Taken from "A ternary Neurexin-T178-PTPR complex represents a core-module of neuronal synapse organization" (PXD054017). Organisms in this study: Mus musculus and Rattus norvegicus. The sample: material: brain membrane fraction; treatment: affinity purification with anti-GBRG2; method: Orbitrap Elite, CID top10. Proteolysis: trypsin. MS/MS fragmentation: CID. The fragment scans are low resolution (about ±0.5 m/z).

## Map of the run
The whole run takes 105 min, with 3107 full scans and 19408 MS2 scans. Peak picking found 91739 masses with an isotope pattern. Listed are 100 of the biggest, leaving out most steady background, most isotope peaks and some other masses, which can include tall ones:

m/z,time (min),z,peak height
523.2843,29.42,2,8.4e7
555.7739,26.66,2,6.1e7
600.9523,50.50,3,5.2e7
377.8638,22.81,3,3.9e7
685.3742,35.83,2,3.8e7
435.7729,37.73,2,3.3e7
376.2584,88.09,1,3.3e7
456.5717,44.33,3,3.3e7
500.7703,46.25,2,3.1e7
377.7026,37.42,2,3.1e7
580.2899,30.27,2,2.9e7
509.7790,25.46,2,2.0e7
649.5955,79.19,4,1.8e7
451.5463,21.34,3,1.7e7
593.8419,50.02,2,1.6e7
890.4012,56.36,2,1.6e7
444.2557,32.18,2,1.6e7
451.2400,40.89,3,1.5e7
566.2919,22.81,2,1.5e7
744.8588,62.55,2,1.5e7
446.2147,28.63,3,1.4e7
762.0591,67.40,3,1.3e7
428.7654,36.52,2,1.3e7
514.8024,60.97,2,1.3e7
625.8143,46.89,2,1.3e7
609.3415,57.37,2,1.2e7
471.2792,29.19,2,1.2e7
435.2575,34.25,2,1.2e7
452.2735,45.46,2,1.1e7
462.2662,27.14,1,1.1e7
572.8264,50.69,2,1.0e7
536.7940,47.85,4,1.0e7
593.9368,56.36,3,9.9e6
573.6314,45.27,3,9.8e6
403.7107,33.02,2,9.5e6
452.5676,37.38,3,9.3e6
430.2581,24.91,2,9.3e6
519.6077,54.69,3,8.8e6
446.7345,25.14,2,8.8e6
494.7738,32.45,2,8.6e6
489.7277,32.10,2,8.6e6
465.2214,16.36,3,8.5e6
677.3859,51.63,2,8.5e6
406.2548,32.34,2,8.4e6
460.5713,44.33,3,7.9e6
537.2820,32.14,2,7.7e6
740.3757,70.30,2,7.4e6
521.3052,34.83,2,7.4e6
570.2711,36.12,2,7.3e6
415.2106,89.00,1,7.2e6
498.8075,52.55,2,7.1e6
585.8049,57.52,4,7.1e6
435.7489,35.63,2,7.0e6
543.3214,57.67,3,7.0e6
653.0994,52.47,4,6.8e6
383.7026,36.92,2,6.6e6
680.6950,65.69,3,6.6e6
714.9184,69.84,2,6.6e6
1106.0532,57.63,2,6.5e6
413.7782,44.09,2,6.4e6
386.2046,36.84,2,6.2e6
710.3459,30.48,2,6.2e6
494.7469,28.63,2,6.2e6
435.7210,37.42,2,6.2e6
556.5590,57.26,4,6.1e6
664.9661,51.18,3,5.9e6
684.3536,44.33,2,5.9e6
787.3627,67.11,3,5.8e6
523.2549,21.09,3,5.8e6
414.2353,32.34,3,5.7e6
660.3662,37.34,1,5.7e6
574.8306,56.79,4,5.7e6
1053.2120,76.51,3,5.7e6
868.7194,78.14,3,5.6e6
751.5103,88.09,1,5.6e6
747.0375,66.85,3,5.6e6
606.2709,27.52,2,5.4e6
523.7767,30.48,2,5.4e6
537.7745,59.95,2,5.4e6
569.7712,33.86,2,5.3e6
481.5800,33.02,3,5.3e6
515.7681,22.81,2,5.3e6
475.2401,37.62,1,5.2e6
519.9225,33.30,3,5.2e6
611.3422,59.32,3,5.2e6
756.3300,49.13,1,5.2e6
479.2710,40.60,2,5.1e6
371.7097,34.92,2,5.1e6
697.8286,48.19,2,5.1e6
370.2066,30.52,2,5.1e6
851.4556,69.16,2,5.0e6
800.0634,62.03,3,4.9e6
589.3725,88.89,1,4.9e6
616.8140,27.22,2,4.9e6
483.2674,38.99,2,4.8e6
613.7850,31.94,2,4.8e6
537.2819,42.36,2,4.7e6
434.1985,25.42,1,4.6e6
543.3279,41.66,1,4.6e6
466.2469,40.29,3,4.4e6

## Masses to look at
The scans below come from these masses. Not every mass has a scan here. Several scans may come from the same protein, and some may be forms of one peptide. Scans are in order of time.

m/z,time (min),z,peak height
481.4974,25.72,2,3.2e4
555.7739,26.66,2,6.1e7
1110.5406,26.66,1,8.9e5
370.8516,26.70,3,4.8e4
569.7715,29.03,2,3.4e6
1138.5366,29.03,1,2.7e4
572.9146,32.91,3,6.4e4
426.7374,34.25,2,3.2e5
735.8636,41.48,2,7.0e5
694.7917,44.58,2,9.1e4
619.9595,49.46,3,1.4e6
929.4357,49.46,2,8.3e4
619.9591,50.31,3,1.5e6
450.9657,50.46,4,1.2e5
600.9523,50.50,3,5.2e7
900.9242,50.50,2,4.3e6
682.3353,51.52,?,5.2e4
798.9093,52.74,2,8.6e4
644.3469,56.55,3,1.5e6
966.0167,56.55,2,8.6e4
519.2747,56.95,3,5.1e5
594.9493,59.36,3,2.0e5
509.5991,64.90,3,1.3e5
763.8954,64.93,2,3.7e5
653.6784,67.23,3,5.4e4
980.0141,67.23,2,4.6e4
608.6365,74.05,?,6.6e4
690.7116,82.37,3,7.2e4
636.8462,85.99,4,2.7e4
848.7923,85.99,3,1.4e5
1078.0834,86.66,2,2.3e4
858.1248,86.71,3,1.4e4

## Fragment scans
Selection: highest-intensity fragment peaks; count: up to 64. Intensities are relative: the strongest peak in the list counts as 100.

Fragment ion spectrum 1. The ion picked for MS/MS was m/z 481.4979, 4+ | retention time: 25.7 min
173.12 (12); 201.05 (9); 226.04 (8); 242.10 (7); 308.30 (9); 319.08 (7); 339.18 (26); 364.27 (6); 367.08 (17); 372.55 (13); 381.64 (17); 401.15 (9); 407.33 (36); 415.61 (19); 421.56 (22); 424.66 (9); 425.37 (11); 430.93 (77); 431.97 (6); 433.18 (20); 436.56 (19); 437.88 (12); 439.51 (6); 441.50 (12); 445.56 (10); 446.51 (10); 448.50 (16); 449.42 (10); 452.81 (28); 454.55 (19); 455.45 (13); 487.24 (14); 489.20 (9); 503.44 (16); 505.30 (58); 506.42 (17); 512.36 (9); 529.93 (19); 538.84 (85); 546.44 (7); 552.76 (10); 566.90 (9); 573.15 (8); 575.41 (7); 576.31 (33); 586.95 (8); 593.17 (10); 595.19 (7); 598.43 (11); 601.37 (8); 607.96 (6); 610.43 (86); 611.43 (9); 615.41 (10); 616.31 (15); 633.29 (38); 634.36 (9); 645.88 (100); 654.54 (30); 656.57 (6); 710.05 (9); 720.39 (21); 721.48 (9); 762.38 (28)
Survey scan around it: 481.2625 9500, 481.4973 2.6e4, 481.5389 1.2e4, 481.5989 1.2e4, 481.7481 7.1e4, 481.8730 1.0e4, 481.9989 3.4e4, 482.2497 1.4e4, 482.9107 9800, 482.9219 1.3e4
Explained peaks: {"645.88": "b12^2", "610.43": "b11^2", "430.93": "b12^3", "505.30": "y5", "633.29": "y6", "407.33": "b7^2 or b11^3", "506.42": "y5 iso1", "616.31": "y6-NH3", "552.76": "b10^2", "634.36": "y6 iso1", "710.05": "b13^2"}
Best candidate: SAH(cam)KGFKGAYDAQGTLSK
Posterior probability: 0.10
Other possibilities: SAHKGFK(cam)GAYDAQGTLSK [0.10]; (cam)-SAHKGFKGAYDAQGTLSK [0.10]; SAHK(cam)GFKGAYDAQGTLSK [0.05]
Positional isomers that this scan does not fully resolve.
Source protein: Isoform 4 of Myelin basic protein (Mbp, P04370-4) (or a close relative), if the peptide is right

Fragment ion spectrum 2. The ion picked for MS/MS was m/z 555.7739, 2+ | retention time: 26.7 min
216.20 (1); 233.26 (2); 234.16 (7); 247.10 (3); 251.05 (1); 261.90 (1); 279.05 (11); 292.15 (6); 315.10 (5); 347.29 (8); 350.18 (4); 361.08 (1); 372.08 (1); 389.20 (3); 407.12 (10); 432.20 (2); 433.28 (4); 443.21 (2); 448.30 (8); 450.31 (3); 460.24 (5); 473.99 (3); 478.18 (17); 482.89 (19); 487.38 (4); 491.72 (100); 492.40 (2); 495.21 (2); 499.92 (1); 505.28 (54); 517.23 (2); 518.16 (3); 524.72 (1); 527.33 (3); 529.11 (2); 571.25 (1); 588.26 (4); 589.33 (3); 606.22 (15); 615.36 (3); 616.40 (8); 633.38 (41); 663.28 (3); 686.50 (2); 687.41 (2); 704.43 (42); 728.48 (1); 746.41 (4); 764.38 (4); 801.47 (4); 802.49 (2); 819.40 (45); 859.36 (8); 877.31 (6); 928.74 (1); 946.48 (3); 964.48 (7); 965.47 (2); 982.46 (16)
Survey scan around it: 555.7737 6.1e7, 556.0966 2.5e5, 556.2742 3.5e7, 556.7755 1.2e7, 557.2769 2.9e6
Explained peaks: {"491.72": "y9^2", "505.28": "y5", "819.40": "y8", "704.43": "y7", "633.38": "y6", "482.89": "y9-H2O^2", "478.18": "b5", "982.46": "y9", "606.22": "b6", "407.12": "b4", "859.36": "b9-H2O", "448.30": "y4", "616.40": "y6-NH3", "347.29": "y3", "234.16": "y2", "877.31": "b9", "292.15": "b3", "460.24": "b5-H2O", "746.41": "b8-H2O", "487.38": "y5-H2O", "764.38": "b8", "801.47": "y8-H2O", "588.26": "b6-H2O", "615.36": "y6-H2O", "946.48": "b10-H2O", "389.20": "b4-H2O", "663.28": "b7", "527.33": "y10^2"}
Best candidate: GAYDAQGTLSK
Posterior probability: 0.99
Source protein: Isoform 4 of Myelin basic protein (Mbp, P04370-4) (or a close relative)

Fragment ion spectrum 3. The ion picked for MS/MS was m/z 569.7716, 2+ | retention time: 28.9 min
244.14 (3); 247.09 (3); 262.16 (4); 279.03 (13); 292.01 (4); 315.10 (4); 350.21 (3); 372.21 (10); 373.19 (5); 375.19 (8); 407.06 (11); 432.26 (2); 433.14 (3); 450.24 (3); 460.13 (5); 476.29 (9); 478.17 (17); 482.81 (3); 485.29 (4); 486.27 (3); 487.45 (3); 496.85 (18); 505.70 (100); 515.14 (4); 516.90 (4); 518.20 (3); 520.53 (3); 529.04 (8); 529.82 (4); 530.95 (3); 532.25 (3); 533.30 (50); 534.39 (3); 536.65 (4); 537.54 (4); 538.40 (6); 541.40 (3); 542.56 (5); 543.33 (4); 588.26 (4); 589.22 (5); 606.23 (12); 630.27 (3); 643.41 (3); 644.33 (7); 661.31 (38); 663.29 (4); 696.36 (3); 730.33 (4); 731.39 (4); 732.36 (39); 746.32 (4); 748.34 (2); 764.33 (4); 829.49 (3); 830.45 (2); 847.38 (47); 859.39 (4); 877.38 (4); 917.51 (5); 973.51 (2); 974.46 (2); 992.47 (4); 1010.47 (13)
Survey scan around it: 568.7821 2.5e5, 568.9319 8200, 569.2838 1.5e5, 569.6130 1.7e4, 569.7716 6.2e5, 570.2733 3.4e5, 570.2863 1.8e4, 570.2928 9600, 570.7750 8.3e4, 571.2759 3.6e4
Relative to scan 2, the neutral mass is about 28.00 Da heavier. Shared peaks include scan 2's b3, b4, b5, b6, b7, b8 and b9. Shifted by that mass: that scan's y2 to 262.16, y3 to 375.19, y4 to 476.29, y5 to 533.30, y6 to 661.31.
Explained peaks: {"505.70": "y9^2", "533.30": "y5", "847.38": "y8", "732.36": "y7", "661.31": "y6", "496.85": "y9-H2O^2", "478.17": "b5", "1010.47": "y9", "606.23": "b6", "407.06": "b4", "476.29": "y4", "375.19": "y3", "644.33": "y6-NH3", "460.13": "b5-H2O", "589.22": "b6-NH3", "262.16": "y2", "859.39": "b9-H2O", "588.26": "b6-H2O", "877.38": "b9", "292.01": "b3", "764.33": "b8", "663.29": "b7", "746.32": "b8-H2O", "643.41": "y6-H2O", "534.39": "y5 iso1", "244.14": "y2-H2O", "974.46": "b10-H2O"}
Best candidate: GAYDAQGTLS(fo)K
Posterior probability: 0.90
Source protein: Isoform 4 of Myelin basic protein (Mbp, P04370-4) (or a close relative)

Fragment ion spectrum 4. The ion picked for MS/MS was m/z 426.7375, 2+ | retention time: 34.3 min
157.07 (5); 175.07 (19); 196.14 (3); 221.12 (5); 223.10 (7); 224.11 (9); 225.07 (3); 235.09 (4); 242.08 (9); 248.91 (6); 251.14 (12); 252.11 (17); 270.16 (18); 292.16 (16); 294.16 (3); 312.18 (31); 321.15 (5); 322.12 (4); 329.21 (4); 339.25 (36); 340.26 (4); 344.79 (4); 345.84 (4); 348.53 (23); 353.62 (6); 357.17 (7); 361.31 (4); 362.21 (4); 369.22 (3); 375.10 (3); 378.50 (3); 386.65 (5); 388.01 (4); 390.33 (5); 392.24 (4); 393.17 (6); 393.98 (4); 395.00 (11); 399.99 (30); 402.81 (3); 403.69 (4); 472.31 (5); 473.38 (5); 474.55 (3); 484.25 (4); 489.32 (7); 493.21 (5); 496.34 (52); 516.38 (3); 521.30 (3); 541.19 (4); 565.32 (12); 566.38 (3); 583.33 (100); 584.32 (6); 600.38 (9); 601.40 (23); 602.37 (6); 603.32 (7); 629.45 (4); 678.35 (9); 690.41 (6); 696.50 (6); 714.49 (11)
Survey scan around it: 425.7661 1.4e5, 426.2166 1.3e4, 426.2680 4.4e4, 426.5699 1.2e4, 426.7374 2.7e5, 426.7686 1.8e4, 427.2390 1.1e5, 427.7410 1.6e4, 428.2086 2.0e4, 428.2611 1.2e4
Explained peaks: {"583.33": "y5", "496.34": "y4", "339.25": "b3-H2O", "312.18": "y2", "175.07": "y1", "270.16": "b2", "252.11": "b2-H2O", "292.16": "y5^2", "565.32": "y5-H2O", "242.08": "a2", "678.35": "b6", "357.17": "b3", "584.32": "y5 iso1", "696.50": "y6", "329.21": "a3", "294.16": "y2-H2O"}
Best candidate: (fo)-QLSALHR
Posterior probability: 0.85
Source protein: Large ribosomal subunit protein eL15 (Rpl15, Q9CZM2)

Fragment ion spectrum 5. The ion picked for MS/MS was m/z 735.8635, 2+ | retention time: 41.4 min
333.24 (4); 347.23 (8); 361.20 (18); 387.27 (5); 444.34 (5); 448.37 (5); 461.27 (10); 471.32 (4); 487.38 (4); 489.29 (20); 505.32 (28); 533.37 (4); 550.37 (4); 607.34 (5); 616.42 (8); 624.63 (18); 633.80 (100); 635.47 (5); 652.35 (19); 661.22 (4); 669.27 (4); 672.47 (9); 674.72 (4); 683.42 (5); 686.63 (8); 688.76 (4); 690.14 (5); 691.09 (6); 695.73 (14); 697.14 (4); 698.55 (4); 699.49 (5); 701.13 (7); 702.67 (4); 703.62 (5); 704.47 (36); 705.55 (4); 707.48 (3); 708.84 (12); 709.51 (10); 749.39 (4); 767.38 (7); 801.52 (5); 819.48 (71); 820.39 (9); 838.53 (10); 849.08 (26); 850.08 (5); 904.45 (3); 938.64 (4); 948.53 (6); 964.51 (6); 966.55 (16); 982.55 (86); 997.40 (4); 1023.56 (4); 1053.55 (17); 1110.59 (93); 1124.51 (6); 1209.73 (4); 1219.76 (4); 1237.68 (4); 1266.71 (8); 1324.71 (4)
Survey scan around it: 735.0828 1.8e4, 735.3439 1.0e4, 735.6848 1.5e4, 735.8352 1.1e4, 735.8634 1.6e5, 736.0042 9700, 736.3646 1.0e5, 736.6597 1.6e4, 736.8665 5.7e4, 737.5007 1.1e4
Explained peaks: no assignments
Best candidate: not identified

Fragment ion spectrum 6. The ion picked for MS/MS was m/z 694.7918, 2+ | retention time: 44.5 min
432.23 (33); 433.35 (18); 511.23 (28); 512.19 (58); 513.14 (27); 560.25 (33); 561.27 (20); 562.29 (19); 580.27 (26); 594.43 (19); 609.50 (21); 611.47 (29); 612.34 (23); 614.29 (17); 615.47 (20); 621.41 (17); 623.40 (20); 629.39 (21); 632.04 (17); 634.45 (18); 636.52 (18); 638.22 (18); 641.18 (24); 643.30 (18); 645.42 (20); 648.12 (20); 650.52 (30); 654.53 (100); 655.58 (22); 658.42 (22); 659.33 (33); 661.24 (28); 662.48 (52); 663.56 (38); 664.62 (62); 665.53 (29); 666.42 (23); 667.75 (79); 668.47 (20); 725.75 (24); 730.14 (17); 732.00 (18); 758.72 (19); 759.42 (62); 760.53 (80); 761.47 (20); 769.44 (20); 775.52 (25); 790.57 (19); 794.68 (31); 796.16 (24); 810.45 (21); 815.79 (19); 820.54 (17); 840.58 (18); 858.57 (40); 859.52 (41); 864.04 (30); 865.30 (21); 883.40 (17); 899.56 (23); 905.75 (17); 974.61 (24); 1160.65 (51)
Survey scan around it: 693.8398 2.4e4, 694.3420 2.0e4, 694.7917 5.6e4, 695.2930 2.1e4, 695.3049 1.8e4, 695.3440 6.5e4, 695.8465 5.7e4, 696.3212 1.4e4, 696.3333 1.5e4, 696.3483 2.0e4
Explained peaks: no assignments
Best candidate: unassigned

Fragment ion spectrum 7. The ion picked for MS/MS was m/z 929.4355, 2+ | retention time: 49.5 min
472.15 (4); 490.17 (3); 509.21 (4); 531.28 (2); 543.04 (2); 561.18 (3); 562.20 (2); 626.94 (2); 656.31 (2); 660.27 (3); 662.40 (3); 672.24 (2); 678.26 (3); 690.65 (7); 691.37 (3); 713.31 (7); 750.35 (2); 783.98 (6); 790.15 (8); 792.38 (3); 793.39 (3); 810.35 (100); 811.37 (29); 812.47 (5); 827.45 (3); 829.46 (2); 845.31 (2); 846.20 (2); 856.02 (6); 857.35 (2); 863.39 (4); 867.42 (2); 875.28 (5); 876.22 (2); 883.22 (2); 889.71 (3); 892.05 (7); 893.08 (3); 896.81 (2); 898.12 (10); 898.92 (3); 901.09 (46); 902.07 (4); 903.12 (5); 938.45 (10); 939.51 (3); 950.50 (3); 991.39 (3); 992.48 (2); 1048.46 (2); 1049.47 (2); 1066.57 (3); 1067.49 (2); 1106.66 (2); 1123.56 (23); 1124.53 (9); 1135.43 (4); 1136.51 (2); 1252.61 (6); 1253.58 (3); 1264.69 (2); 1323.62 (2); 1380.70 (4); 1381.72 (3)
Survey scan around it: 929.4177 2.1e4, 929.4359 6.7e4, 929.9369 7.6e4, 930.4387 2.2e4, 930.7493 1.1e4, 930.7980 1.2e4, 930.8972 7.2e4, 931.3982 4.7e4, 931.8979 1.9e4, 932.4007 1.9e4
Explained peaks: {"810.35": "y8", "811.37": "y8 iso1", "1123.56": "y11", "938.45": "y9", "1124.53": "y11 iso1", "713.31": "y7", "1252.61": "y12", "509.21": "y5", "1380.70": "y14", "939.51": "y9 iso1", "1253.58": "y12 iso1", "827.45": "y16^2", "1066.57": "y10", "662.40": "y13^2", "1381.72": "y14 iso1", "1049.47": "y10-NH3", "656.31": "y6", "1048.46": "b9", "1323.62": "y13", "1067.49": "y10 iso1"}
Best candidate: (cam)-FSWGAEGQKPGFGYGGR
Posterior probability: 0.65
Source protein: Isoform 4 of Myelin basic protein (Mbp, P04370-4) (or a close relative), if the peptide is right

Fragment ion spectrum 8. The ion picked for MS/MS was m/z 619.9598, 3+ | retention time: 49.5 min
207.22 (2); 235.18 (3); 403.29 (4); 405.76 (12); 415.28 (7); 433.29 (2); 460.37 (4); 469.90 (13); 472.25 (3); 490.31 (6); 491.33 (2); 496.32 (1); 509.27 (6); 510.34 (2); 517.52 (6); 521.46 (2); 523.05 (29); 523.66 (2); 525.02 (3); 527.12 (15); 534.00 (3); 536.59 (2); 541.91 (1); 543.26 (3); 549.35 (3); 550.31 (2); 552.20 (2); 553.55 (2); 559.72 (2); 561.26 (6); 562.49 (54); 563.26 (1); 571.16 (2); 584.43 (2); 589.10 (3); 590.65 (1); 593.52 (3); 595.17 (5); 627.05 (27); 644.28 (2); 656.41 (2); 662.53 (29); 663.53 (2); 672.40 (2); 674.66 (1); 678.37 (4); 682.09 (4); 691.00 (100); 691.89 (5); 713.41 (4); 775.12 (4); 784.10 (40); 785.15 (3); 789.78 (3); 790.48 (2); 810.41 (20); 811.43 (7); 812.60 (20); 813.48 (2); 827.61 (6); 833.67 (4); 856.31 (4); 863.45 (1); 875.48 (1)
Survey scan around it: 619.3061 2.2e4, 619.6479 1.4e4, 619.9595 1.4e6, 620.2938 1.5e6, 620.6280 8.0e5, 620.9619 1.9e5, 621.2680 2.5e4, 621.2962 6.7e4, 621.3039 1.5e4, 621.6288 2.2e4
Explained peaks: {"691.00": "y14^2", "562.49": "y11^2", "784.10": "y15^2", "662.53": "y13^2", "523.05": "y15^3", "627.05": "y12^2", "810.41": "y8", "469.90": "y9^2", "405.76": "y8^2", "811.43": "y8 iso1", "509.27": "y5", "827.61": "y16^2", "713.41": "y7", "534.00": "y10^2", "656.41": "y6", "510.34": "y5 iso1"}
Best candidate: (cam)-FSWGAEGQKPGFGYGGR
Posterior probability: 0.55
Other possibilities: FSWGAEGQK(cam)PGFGYGGR [0.05]
Positional isomers that this scan does not fully resolve.
Source protein: Isoform 4 of Myelin basic protein (Mbp, P04370-4) (or a close relative), if the peptide is right

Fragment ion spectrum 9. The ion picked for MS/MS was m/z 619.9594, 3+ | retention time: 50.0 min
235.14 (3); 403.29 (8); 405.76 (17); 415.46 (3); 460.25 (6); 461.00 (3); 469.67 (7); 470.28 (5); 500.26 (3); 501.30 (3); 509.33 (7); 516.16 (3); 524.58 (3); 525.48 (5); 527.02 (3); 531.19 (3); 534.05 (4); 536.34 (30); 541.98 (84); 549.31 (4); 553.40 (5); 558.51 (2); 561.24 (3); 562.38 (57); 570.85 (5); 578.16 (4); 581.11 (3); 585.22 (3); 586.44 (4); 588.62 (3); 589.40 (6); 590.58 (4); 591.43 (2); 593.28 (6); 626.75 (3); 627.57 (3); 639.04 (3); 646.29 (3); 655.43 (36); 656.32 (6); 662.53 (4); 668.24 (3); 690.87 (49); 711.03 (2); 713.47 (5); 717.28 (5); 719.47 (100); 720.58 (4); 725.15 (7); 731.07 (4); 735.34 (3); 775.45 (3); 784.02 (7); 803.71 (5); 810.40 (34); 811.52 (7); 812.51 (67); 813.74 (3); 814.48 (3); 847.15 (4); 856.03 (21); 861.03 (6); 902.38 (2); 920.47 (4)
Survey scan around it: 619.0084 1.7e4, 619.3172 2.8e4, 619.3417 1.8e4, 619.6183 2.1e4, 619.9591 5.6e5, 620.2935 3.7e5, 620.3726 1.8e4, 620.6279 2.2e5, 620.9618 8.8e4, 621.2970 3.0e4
Explained peaks: {"719.47": "y14^2", "541.98": "y15^3", "812.51": "y15^2", "562.38": "y11^2", "690.87": "y13^2", "655.43": "y12^2", "810.40": "y8", "856.03": "y16^2", "405.76": "y8^2", "811.52": "y8 iso1", "509.33": "y5", "713.47": "y7", "549.31": "b5", "920.47": "b8", "735.34": "b6", "235.14": "b2"}
Best candidate: FSWGAE(cam)GQKPGFGYGGR
Posterior probability: 0.75
Source protein: Isoform 4 of Myelin basic protein (Mbp, P04370-4) (or a close relative), if the peptide is right

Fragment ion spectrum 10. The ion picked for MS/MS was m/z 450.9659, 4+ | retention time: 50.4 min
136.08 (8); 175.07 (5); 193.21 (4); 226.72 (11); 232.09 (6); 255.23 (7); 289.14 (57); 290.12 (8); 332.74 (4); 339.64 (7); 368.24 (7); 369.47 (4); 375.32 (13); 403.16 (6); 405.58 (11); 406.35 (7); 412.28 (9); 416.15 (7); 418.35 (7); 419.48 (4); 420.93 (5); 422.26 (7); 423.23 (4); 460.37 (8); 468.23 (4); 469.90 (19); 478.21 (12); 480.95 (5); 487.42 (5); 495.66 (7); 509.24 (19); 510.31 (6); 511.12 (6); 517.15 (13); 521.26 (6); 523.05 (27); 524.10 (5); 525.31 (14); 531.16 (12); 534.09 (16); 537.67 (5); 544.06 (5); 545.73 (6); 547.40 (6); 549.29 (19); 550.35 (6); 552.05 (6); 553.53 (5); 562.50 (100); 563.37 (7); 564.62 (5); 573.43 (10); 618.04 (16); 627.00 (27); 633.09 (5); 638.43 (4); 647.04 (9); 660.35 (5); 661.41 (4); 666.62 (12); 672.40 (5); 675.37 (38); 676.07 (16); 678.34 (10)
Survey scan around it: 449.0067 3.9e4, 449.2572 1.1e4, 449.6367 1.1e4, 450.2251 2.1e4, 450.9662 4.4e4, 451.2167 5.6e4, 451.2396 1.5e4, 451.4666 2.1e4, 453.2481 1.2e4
Explained peaks: {"562.50": "y11^2", "289.14": "y3", "675.37": "b13^2", "523.05": "y15^3", "627.00": "y12^2", "509.24": "y5", "549.29": "b5", "469.90": "y9^2", "534.09": "y10^2", "375.32": "y11^3", "478.21": "b4", "531.16": "b5-H2O", "405.58": "y8^2", "226.72": "y4^2", "678.34": "b6", "573.43": "b11^2", "647.04": "b12^2", "136.08": "imm Y", "510.31": "y5 iso1", "403.16": "b3-H2O", "550.35": "b5 iso1", "232.09": "y2", "175.07": "y1"}
Best candidate: FSWGAEGQKPGFGYGGR
Posterior probability: 0.99
Source protein: Isoform 4 of Myelin basic protein (Mbp, P04370-4) (or a close relative)

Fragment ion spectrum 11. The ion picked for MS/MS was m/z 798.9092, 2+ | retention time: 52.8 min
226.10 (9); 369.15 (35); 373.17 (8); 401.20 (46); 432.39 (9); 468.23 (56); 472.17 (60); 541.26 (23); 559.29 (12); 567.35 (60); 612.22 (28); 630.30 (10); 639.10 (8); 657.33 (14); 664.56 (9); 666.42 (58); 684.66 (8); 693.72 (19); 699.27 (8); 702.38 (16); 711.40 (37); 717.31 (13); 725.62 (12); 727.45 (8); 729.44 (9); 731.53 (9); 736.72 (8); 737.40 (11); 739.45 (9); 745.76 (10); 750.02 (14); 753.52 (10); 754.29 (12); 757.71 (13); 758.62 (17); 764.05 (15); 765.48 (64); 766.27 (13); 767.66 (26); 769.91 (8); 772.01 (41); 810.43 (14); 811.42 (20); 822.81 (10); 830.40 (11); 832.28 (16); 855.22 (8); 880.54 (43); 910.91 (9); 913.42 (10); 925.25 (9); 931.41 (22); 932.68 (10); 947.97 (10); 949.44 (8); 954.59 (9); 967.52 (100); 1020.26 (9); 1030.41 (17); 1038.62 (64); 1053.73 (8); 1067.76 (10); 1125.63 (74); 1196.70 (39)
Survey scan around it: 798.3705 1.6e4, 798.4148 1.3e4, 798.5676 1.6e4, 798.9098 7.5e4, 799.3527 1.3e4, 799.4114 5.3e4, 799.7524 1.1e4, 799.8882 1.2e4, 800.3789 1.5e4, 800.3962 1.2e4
Explained peaks: {"967.52": "y9", "1125.63": "y11", "765.48": "y7", "1038.62": "y10", "472.17": "b4", "567.35": "y5", "666.42": "y6", "468.23": "y4", "401.20": "b3", "880.54": "y8", "1196.70": "y12", "711.40": "y14^2", "369.15": "y3", "612.22": "b6-H2O", "541.26": "b5-H2O", "931.41": "b9", "1030.41": "b10", "832.28": "b8", "717.31": "b7", "559.29": "b5", "913.42": "b9-H2O", "630.30": "b6", "373.17": "a3", "699.27": "b7-H2O", "949.44": "y9-H2O"}
Best candidate: (fo)-FPQASASDVVVVHGR
Posterior probability: 0.85
Source protein: 3-ketoacyl-CoA thiolase A, peroxisomal (Acaa1a, Q921H8) (or a close relative)

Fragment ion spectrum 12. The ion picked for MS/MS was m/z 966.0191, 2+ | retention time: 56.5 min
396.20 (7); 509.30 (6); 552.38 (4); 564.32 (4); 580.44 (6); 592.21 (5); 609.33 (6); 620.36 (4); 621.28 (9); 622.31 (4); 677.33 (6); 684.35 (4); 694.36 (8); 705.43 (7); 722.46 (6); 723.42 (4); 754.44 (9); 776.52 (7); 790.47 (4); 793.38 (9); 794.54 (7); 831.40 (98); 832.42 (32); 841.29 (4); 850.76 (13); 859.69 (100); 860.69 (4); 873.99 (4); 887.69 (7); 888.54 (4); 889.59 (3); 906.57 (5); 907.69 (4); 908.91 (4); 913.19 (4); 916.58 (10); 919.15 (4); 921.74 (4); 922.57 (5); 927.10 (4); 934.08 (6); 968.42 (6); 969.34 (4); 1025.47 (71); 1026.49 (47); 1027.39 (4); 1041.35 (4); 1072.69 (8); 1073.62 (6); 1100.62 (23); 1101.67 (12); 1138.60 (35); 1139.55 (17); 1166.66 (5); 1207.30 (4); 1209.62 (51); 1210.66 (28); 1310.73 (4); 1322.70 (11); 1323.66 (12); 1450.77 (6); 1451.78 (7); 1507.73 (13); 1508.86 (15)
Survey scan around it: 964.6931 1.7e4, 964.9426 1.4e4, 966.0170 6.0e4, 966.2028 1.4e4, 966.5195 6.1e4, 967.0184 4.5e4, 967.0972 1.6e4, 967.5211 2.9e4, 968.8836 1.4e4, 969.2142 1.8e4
Explained peaks: {"859.69": "y18^2", "831.40": "y8", "1025.47": "y10", "1209.62": "y12", "1026.49": "y10 iso1", "1138.60": "y11", "832.42": "y8 iso1", "1210.66": "y12 iso1", "1100.62": "b12", "1139.55": "y11 iso1", "1508.86": "y16 iso1", "1507.73": "y16", "1101.67": "b12 iso1", "1322.70": "y13", "916.58": "y19^2", "754.44": "y16^2", "793.38": "b9", "621.28": "y6", "1072.69": "a12", "694.36": "a8", "396.20": "a4", "776.52": "b9-NH3", "705.43": "b8-NH3", "968.42": "y9", "609.33": "b7", "1450.77": "y15", "722.46": "b8", "592.21": "b7-NH3", "906.57": "b10", "622.31": "y6 iso1", "969.34": "y9 iso1", "564.32": "y5", "1310.73": "b14"}
Best candidate: VNPLGGAIALGHPLGC(cam)TGAR
Posterior probability: 0.99
Source protein: 3-ketoacyl-CoA thiolase A, peroxisomal (Acaa1a, Q921H8) (or a close relative)

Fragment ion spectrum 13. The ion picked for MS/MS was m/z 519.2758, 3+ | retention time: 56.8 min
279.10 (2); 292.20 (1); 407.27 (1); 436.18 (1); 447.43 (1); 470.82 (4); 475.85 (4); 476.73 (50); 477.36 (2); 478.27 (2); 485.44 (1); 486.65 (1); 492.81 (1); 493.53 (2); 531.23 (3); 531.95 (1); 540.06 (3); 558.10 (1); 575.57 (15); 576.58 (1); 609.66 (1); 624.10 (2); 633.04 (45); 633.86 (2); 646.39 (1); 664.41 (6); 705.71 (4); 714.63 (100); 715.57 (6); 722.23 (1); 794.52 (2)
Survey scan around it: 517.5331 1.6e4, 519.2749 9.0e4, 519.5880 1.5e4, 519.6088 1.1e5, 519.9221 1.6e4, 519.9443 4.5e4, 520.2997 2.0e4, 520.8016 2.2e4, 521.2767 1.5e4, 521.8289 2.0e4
Explained peaks: {"714.63": "y12^2", "476.73": "y12^3", "633.04": "y11^2", "575.57": "y10^2 or b11^2", "475.85": "y8^2", "540.06": "y9^2"}
Best candidate: GAYDAQGTLSK(cam)IFK
Posterior probability: 0.65
Source protein: Isoform 4 of Myelin basic protein (Mbp, P04370-4) (or a close relative), if the peptide is right

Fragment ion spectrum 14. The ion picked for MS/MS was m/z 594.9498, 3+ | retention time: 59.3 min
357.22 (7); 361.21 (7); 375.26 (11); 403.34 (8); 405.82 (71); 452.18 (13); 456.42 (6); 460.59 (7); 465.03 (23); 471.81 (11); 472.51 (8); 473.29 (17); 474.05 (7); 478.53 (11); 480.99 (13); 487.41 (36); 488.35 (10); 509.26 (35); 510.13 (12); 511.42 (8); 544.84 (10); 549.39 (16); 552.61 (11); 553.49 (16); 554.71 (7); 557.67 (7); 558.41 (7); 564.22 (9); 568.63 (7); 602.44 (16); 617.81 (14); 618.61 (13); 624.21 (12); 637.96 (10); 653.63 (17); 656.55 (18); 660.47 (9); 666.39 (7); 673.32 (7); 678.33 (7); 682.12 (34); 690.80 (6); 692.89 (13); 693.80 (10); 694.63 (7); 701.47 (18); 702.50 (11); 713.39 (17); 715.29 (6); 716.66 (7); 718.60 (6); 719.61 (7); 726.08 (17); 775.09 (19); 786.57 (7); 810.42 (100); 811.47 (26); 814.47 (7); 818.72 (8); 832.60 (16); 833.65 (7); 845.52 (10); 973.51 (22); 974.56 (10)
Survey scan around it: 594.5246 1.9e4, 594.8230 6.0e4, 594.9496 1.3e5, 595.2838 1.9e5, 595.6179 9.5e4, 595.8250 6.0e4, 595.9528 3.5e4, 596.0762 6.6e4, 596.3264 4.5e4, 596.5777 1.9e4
Explained peaks: {"810.42": "y8", "405.82": "y8^2", "487.41": "b9^2", "509.26": "y5", "682.12": "y14^2", "811.47": "y8 iso1", "973.51": "b9", "775.09": "y15^2", "653.63": "y13^2", "713.39": "y7", "549.39": "b5", "617.81": "y12^2", "452.18": "y4", "510.13": "y5 iso1", "974.56": "b9 iso1", "637.96": "b12^2", "845.52": "b8", "660.47": "b6", "564.22": "b11^2", "666.39": "b13^2", "357.22": "y7^2"}
Best candidate: FSWGAE(-h2o)GQKPGFGYGGR
Posterior probability: 0.40
Source protein: Isoform 4 of Myelin basic protein (Mbp, P04370-4) (or a close relative), if the peptide is right

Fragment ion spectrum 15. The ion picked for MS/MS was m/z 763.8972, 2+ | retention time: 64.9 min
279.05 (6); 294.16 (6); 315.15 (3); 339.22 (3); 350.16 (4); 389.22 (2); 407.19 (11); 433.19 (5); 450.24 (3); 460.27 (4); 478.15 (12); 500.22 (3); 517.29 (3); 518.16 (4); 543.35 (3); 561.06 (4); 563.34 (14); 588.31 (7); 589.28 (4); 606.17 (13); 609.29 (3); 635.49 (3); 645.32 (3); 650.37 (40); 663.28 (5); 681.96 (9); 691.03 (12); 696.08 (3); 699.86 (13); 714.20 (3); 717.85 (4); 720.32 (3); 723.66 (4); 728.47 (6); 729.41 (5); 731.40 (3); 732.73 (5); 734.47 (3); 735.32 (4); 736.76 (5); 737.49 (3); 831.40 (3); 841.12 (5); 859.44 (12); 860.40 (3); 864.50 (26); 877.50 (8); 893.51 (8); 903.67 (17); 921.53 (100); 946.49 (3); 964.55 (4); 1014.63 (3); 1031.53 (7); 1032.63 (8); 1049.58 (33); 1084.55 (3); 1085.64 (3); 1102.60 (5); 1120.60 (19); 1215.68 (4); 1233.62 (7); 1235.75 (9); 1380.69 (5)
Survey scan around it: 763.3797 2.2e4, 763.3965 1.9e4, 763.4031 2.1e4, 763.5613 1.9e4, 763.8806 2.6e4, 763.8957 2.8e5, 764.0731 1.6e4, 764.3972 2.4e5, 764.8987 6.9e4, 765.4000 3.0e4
Relative to scan 3, the neutral mass is about 388.25 Da heavier. Recurring here: that scan's b5, b6, b7 and b9. Shifted by that mass: that scan's y2 to 650.37 (y5 here), y4 to 864.50 (y7 here), y5 to 921.53 (y8 here), y6 to 1049.58 (y9 here), y7 to 1120.60 (y10 here).
Explained peaks: {"921.53": "y8", "650.37": "y5", "1049.58": "y9", "864.50": "y7", "1120.60": "y10", "563.34": "y4", "699.86": "y12^2", "606.17": "b6", "859.44": "b9-H2O", "691.03": "b13^2 or y12-H2O^2", "478.15": "b5", "407.19": "b4 or y3", "1235.75": "y11", "681.96": "b13-H2O^2", "1032.63": "y9-NH3", "877.50": "b9", "1233.62": "b12", "588.31": "b6-H2O", "1031.53": "y9-H2O", "294.16": "y2", "663.28": "b7", "1215.68": "b12-H2O", "964.55": "b10", "460.27": "b5-H2O", "450.24": "a5", "946.49": "b10-H2O", "645.32": "b7-H2O"}
Best candidate: GAYDAQGTLSK(fo)IFK
Posterior probability: 0.90
Source protein: Isoform 4 of Myelin basic protein (Mbp, P04370-4) (or a close relative)

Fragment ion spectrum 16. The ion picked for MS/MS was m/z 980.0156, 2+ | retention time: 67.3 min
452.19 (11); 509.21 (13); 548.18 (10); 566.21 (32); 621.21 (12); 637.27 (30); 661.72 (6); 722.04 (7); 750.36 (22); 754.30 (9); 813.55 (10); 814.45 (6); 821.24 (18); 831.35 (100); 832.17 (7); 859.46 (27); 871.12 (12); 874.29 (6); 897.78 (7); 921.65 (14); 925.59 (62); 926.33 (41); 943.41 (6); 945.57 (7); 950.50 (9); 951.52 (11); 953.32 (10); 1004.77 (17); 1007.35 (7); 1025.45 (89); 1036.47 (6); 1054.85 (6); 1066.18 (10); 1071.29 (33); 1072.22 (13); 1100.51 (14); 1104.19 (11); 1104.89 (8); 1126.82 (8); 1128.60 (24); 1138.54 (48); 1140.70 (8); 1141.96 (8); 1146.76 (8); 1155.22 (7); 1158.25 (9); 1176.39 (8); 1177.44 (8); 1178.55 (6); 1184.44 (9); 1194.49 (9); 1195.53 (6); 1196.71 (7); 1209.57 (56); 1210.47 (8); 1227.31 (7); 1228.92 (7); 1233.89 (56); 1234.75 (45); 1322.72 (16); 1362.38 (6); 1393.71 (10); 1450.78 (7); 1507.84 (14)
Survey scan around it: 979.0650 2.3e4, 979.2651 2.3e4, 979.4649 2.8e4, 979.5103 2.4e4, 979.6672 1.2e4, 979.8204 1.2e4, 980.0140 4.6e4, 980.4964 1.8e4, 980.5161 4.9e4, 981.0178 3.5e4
Compared with scan 12, the neutral mass is about 27.99 Da heavier. The peaks in common include scan 12's y10, y11, y12, y13, y15, y16, y16^2 and y18^2. Shifted by that mass: scan 12's b7 to 637.27, b8 to 750.36, b12 to 1128.60.
Explained peaks: {"831.35": "y8", "1025.45": "y10", "1209.57": "y12", "1138.54": "y11", "566.21": "b6", "637.27": "b7", "859.46": "y18^2", "1128.60": "b12", "750.36": "b8", "1322.72": "y13", "1507.84": "y16", "509.21": "b5", "621.21": "y6", "452.19": "b4", "1393.71": "y14", "548.18": "b6-H2O", "950.50": "y9-H2O", "754.30": "y16^2", "1210.47": "y12 iso1", "1007.35": "y10-H2O", "1450.78": "y15", "832.17": "y8 iso1", "661.72": "y13^2"}
Best candidate: (fo)-VNPLGGAIALGHPLGC(cam)TGAR
Posterior probability: 0.90
Source protein: 3-ketoacyl-CoA thiolase A, peroxisomal (Acaa1a, Q921H8) (or a close relative)

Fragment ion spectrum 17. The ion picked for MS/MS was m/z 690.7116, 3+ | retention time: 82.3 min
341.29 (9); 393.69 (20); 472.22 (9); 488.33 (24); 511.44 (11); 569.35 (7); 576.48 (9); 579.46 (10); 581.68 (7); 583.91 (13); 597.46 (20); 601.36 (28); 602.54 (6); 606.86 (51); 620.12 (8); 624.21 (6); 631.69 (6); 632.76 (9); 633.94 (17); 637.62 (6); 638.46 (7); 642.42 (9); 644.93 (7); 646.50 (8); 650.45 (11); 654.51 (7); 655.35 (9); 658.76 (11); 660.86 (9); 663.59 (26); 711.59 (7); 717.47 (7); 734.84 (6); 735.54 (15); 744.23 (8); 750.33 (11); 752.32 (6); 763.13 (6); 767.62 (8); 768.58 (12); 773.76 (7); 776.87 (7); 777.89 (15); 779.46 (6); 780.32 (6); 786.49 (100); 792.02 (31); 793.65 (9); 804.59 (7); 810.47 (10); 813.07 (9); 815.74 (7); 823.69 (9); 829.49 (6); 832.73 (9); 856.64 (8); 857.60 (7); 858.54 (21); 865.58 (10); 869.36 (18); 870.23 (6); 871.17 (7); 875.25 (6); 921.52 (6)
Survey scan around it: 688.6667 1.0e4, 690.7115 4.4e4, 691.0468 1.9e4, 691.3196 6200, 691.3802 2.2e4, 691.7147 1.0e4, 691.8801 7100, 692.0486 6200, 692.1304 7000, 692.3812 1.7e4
Explained peaks: {"786.49": "y7", "606.86": "y11^2", "601.36": "b5", "663.59": "y12^2", "488.33": "b4", "858.54": "b8", "633.94": "b12-H2O^2", "735.54": "y14^2", "865.58": "y16^2", "341.29": "b3", "576.48": "y5", "717.47": "a7", "602.54": "b5 iso1"}
Best candidate: (fo)-IAQFLSGIPETVPLSTVNR
Posterior probability: 0.40
Source protein: 3-ketoacyl-CoA thiolase A, peroxisomal (Acaa1a, Q921H8) (or a close relative), if the peptide is right

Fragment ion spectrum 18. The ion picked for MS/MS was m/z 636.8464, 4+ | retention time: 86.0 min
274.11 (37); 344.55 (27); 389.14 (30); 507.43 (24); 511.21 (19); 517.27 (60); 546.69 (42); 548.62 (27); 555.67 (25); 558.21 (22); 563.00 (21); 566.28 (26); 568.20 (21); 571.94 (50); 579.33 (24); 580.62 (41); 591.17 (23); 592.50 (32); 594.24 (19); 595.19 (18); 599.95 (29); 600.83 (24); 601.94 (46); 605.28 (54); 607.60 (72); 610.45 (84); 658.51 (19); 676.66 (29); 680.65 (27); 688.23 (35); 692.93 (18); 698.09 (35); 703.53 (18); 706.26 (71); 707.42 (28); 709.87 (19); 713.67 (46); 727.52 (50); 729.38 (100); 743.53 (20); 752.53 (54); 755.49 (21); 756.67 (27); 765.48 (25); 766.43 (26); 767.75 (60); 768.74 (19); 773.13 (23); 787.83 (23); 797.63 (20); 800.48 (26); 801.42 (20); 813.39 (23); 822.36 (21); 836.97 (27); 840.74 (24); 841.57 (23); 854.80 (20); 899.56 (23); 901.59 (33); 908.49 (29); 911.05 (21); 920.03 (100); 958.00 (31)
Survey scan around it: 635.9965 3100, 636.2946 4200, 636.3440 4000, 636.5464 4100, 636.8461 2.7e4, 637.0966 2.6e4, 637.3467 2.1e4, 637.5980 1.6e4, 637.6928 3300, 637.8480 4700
Explained peaks: {"729.38": "y6", "920.03": "y17^2", "706.26": "b7", "517.27": "y4", "605.28": "b6", "274.11": "y2", "901.59": "y8", "958.00": "b19^2", "389.14": "y3", "908.49": "b18^2", "707.42": "b7 iso1", "800.48": "y7", "899.56": "b18-H2O^2", "822.36": "b16^2", "692.93": "y13^2"}
Best candidate: GGFKNTTPDELLSAVLTAVLQDVR
Posterior probability: 0.99
Source protein: 3-ketoacyl-CoA thiolase A, peroxisomal (Acaa1a, Q921H8)

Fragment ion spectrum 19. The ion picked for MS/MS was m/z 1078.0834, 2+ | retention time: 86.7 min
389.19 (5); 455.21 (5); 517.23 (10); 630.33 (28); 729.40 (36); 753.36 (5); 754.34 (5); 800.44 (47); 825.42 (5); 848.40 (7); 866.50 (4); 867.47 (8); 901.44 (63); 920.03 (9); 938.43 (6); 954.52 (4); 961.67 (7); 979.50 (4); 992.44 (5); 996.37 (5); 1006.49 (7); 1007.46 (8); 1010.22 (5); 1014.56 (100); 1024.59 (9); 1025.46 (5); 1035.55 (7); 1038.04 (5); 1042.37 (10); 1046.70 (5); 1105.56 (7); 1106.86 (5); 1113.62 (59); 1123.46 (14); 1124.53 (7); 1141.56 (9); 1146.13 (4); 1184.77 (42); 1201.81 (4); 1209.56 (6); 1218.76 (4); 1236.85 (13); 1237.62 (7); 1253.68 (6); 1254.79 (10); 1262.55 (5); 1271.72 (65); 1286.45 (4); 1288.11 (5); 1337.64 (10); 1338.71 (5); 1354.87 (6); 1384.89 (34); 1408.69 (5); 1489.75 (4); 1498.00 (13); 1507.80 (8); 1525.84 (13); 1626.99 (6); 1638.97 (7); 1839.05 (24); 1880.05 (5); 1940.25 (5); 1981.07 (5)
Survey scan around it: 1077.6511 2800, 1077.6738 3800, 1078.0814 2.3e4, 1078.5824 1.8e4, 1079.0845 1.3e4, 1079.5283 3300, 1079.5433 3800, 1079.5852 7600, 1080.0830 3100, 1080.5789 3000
Relative to scan 18, this peptide measures about 389.20 Da lighter. The peaks in common include scan 18's y3, y4, y6, y7, y8 and y17^2.
Explained peaks: {"1014.56": "y9", "1271.72": "y12", "901.44": "y8", "1113.62": "y10", "800.44": "y7", "1184.77": "y11", "729.40": "y6", "1384.89": "y13", "630.33": "y5", "1839.05": "y17", "1123.46": "b11-H2O", "1525.84": "b15", "1498.00": "y14", "1337.64": "b13-H2O", "1254.79": "b12 or y12-NH3", "1042.37": "b10", "517.23": "y4", "1024.59": "b10-H2O", "920.03": "y17^2", "1141.56": "b11", "1507.80": "b15-H2O", "867.47": "b8-NH3", "1638.97": "b16", "1626.99": "y15", "1253.68": "y12-H2O", "1981.07": "b19", "1408.69": "b14-H2O", "754.34": "b7-NH3", "389.19": "y3", "753.36": "b7-H2O", "866.50": "b8-H2O", "954.52": "b9-NH3"}
Best candidate: NTTPDELLSAVLTAVLQDVR
Posterior probability: 0.99
Source protein: 3-ketoacyl-CoA thiolase A, peroxisomal (Acaa1a, Q921H8)

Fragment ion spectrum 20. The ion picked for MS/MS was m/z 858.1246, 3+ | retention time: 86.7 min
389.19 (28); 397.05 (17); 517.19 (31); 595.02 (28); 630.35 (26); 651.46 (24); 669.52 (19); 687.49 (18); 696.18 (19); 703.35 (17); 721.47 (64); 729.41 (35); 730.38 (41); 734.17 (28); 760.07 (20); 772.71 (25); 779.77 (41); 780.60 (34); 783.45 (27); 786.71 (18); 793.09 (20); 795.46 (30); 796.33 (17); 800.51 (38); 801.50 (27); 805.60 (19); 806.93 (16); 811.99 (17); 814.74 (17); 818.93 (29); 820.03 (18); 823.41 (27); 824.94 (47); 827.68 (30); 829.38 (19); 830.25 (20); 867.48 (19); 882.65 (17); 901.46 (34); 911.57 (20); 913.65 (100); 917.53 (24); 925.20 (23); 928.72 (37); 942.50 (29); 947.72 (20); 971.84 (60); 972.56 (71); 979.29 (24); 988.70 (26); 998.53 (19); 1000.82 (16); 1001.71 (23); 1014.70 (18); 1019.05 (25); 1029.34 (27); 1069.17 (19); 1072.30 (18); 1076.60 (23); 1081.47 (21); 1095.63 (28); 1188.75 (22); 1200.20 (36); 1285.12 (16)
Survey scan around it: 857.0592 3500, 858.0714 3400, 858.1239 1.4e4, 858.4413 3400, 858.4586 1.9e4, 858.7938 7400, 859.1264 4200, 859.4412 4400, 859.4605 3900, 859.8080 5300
Explained peaks: {"913.65": "b18-H2O^2", "721.47": "b14-H2O^2", "971.84": "b19^2", "779.77": "b15^2", "730.38": "b14^2", "800.51": "y7", "729.41": "y6", "901.46": "y8", "517.19": "y4", "1095.63": "y10-H2O", "389.19": "y3", "595.02": "b11^2", "783.45": "y7-NH3", "630.35": "y5", "651.46": "b12^2", "1014.70": "y9"}
Best candidate: (fo)-GGFKNTTPDELLSAVLTAVLQDVR
Posterior probability: 0.30
Source protein: 3-ketoacyl-CoA thiolase A, peroxisomal (Acaa1a, Q921H8), if the peptide is right

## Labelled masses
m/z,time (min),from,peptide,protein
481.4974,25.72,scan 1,SAH(cam)KGFKGAYDAQGTLSK (only a guess),"Mbp (or a close relative), if the peptide is right"
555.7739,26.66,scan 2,GAYDAQGTLSK,Mbp (or a close relative)
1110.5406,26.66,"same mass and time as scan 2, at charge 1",GAYDAQGTLSK,Mbp (or a close relative)
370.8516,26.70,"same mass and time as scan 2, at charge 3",GAYDAQGTLSK,Mbp (or a close relative)
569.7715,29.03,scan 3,GAYDAQGTLS(fo)K,Mbp (or a close relative)
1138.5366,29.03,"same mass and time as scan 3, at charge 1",GAYDAQGTLS(fo)K,Mbp (or a close relative)
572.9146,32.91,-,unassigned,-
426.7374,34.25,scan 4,(fo)-QLSALHR,Rpl15
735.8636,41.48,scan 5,unassigned,-
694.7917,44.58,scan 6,unassigned,-
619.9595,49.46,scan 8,(cam)-FSWGAEGQKPGFGYGGR (uncertain),"Mbp (or a close relative), if the peptide is right"
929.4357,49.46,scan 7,(cam)-FSWGAEGQKPGFGYGGR (uncertain),"Mbp (or a close relative), if the peptide is right"
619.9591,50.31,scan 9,FSWGAE(cam)GQKPGFGYGGR (uncertain),"Mbp (or a close relative), if the peptide is right"
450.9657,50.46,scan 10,FSWGAEGQKPGFGYGGR,Mbp (or a close relative)
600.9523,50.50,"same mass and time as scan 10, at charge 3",FSWGAEGQKPGFGYGGR,Mbp (or a close relative)
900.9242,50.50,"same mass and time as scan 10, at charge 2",FSWGAEGQKPGFGYGGR,Mbp (or a close relative)
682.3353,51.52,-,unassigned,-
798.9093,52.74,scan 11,(fo)-FPQASASDVVVVHGR,Acaa1a (or a close relative)
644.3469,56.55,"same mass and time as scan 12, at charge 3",VNPLGGAIALGHPLGC(cam)TGAR,Acaa1a (or a close relative)
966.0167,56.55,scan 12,VNPLGGAIALGHPLGC(cam)TGAR,Acaa1a (or a close relative)
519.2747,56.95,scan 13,GAYDAQGTLSK(cam)IFK (uncertain),"Mbp (or a close relative), if the peptide is right"
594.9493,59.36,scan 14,FSWGAE(-h2o)GQKPGFGYGGR (only a guess),"Mbp (or a close relative), if the peptide is right"
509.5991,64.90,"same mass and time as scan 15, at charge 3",GAYDAQGTLSK(fo)IFK,Mbp (or a close relative)
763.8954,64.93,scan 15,GAYDAQGTLSK(fo)IFK,Mbp (or a close relative)
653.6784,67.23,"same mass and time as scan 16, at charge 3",(fo)-VNPLGGAIALGHPLGC(cam)TGAR,Acaa1a (or a close relative)
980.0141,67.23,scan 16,(fo)-VNPLGGAIALGHPLGC(cam)TGAR,Acaa1a (or a close relative)
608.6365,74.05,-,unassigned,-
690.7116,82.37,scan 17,(fo)-IAQFLSGIPETVPLSTVNR (only a guess),"Acaa1a (or a close relative), if the peptide is right"
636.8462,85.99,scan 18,GGFKNTTPDELLSAVLTAVLQDVR,Acaa1a
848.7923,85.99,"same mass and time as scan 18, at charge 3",GGFKNTTPDELLSAVLTAVLQDVR,Acaa1a
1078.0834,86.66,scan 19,NTTPDELLSAVLTAVLQDVR,Acaa1a
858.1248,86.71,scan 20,(fo)-GGFKNTTPDELLSAVLTAVLQDVR (only a guess),"Acaa1a, if the peptide is right"

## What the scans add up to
- Scans 2, 3, 10 and 15: 3 peptides of Isoform 4 of Myelin basic protein (Mbp, P04370-4). These scans cover residues 138-154 and 167-180 of its 195 residues. Each could also come from a close relative. Scans 1, 7, 8, 9, 13 and 14 may belong here too.
- Scans 11, 12, 16, 18 and 19: 4 peptides of 3-ketoacyl-CoA thiolase A, peroxisomal (Acaa1a, Q921H8). These scans cover residues 30-44, 54-77 and 366-385 of its 424 residues. 2 of the peptides could also come from a close relative. Scans 17 and 20 may belong here too.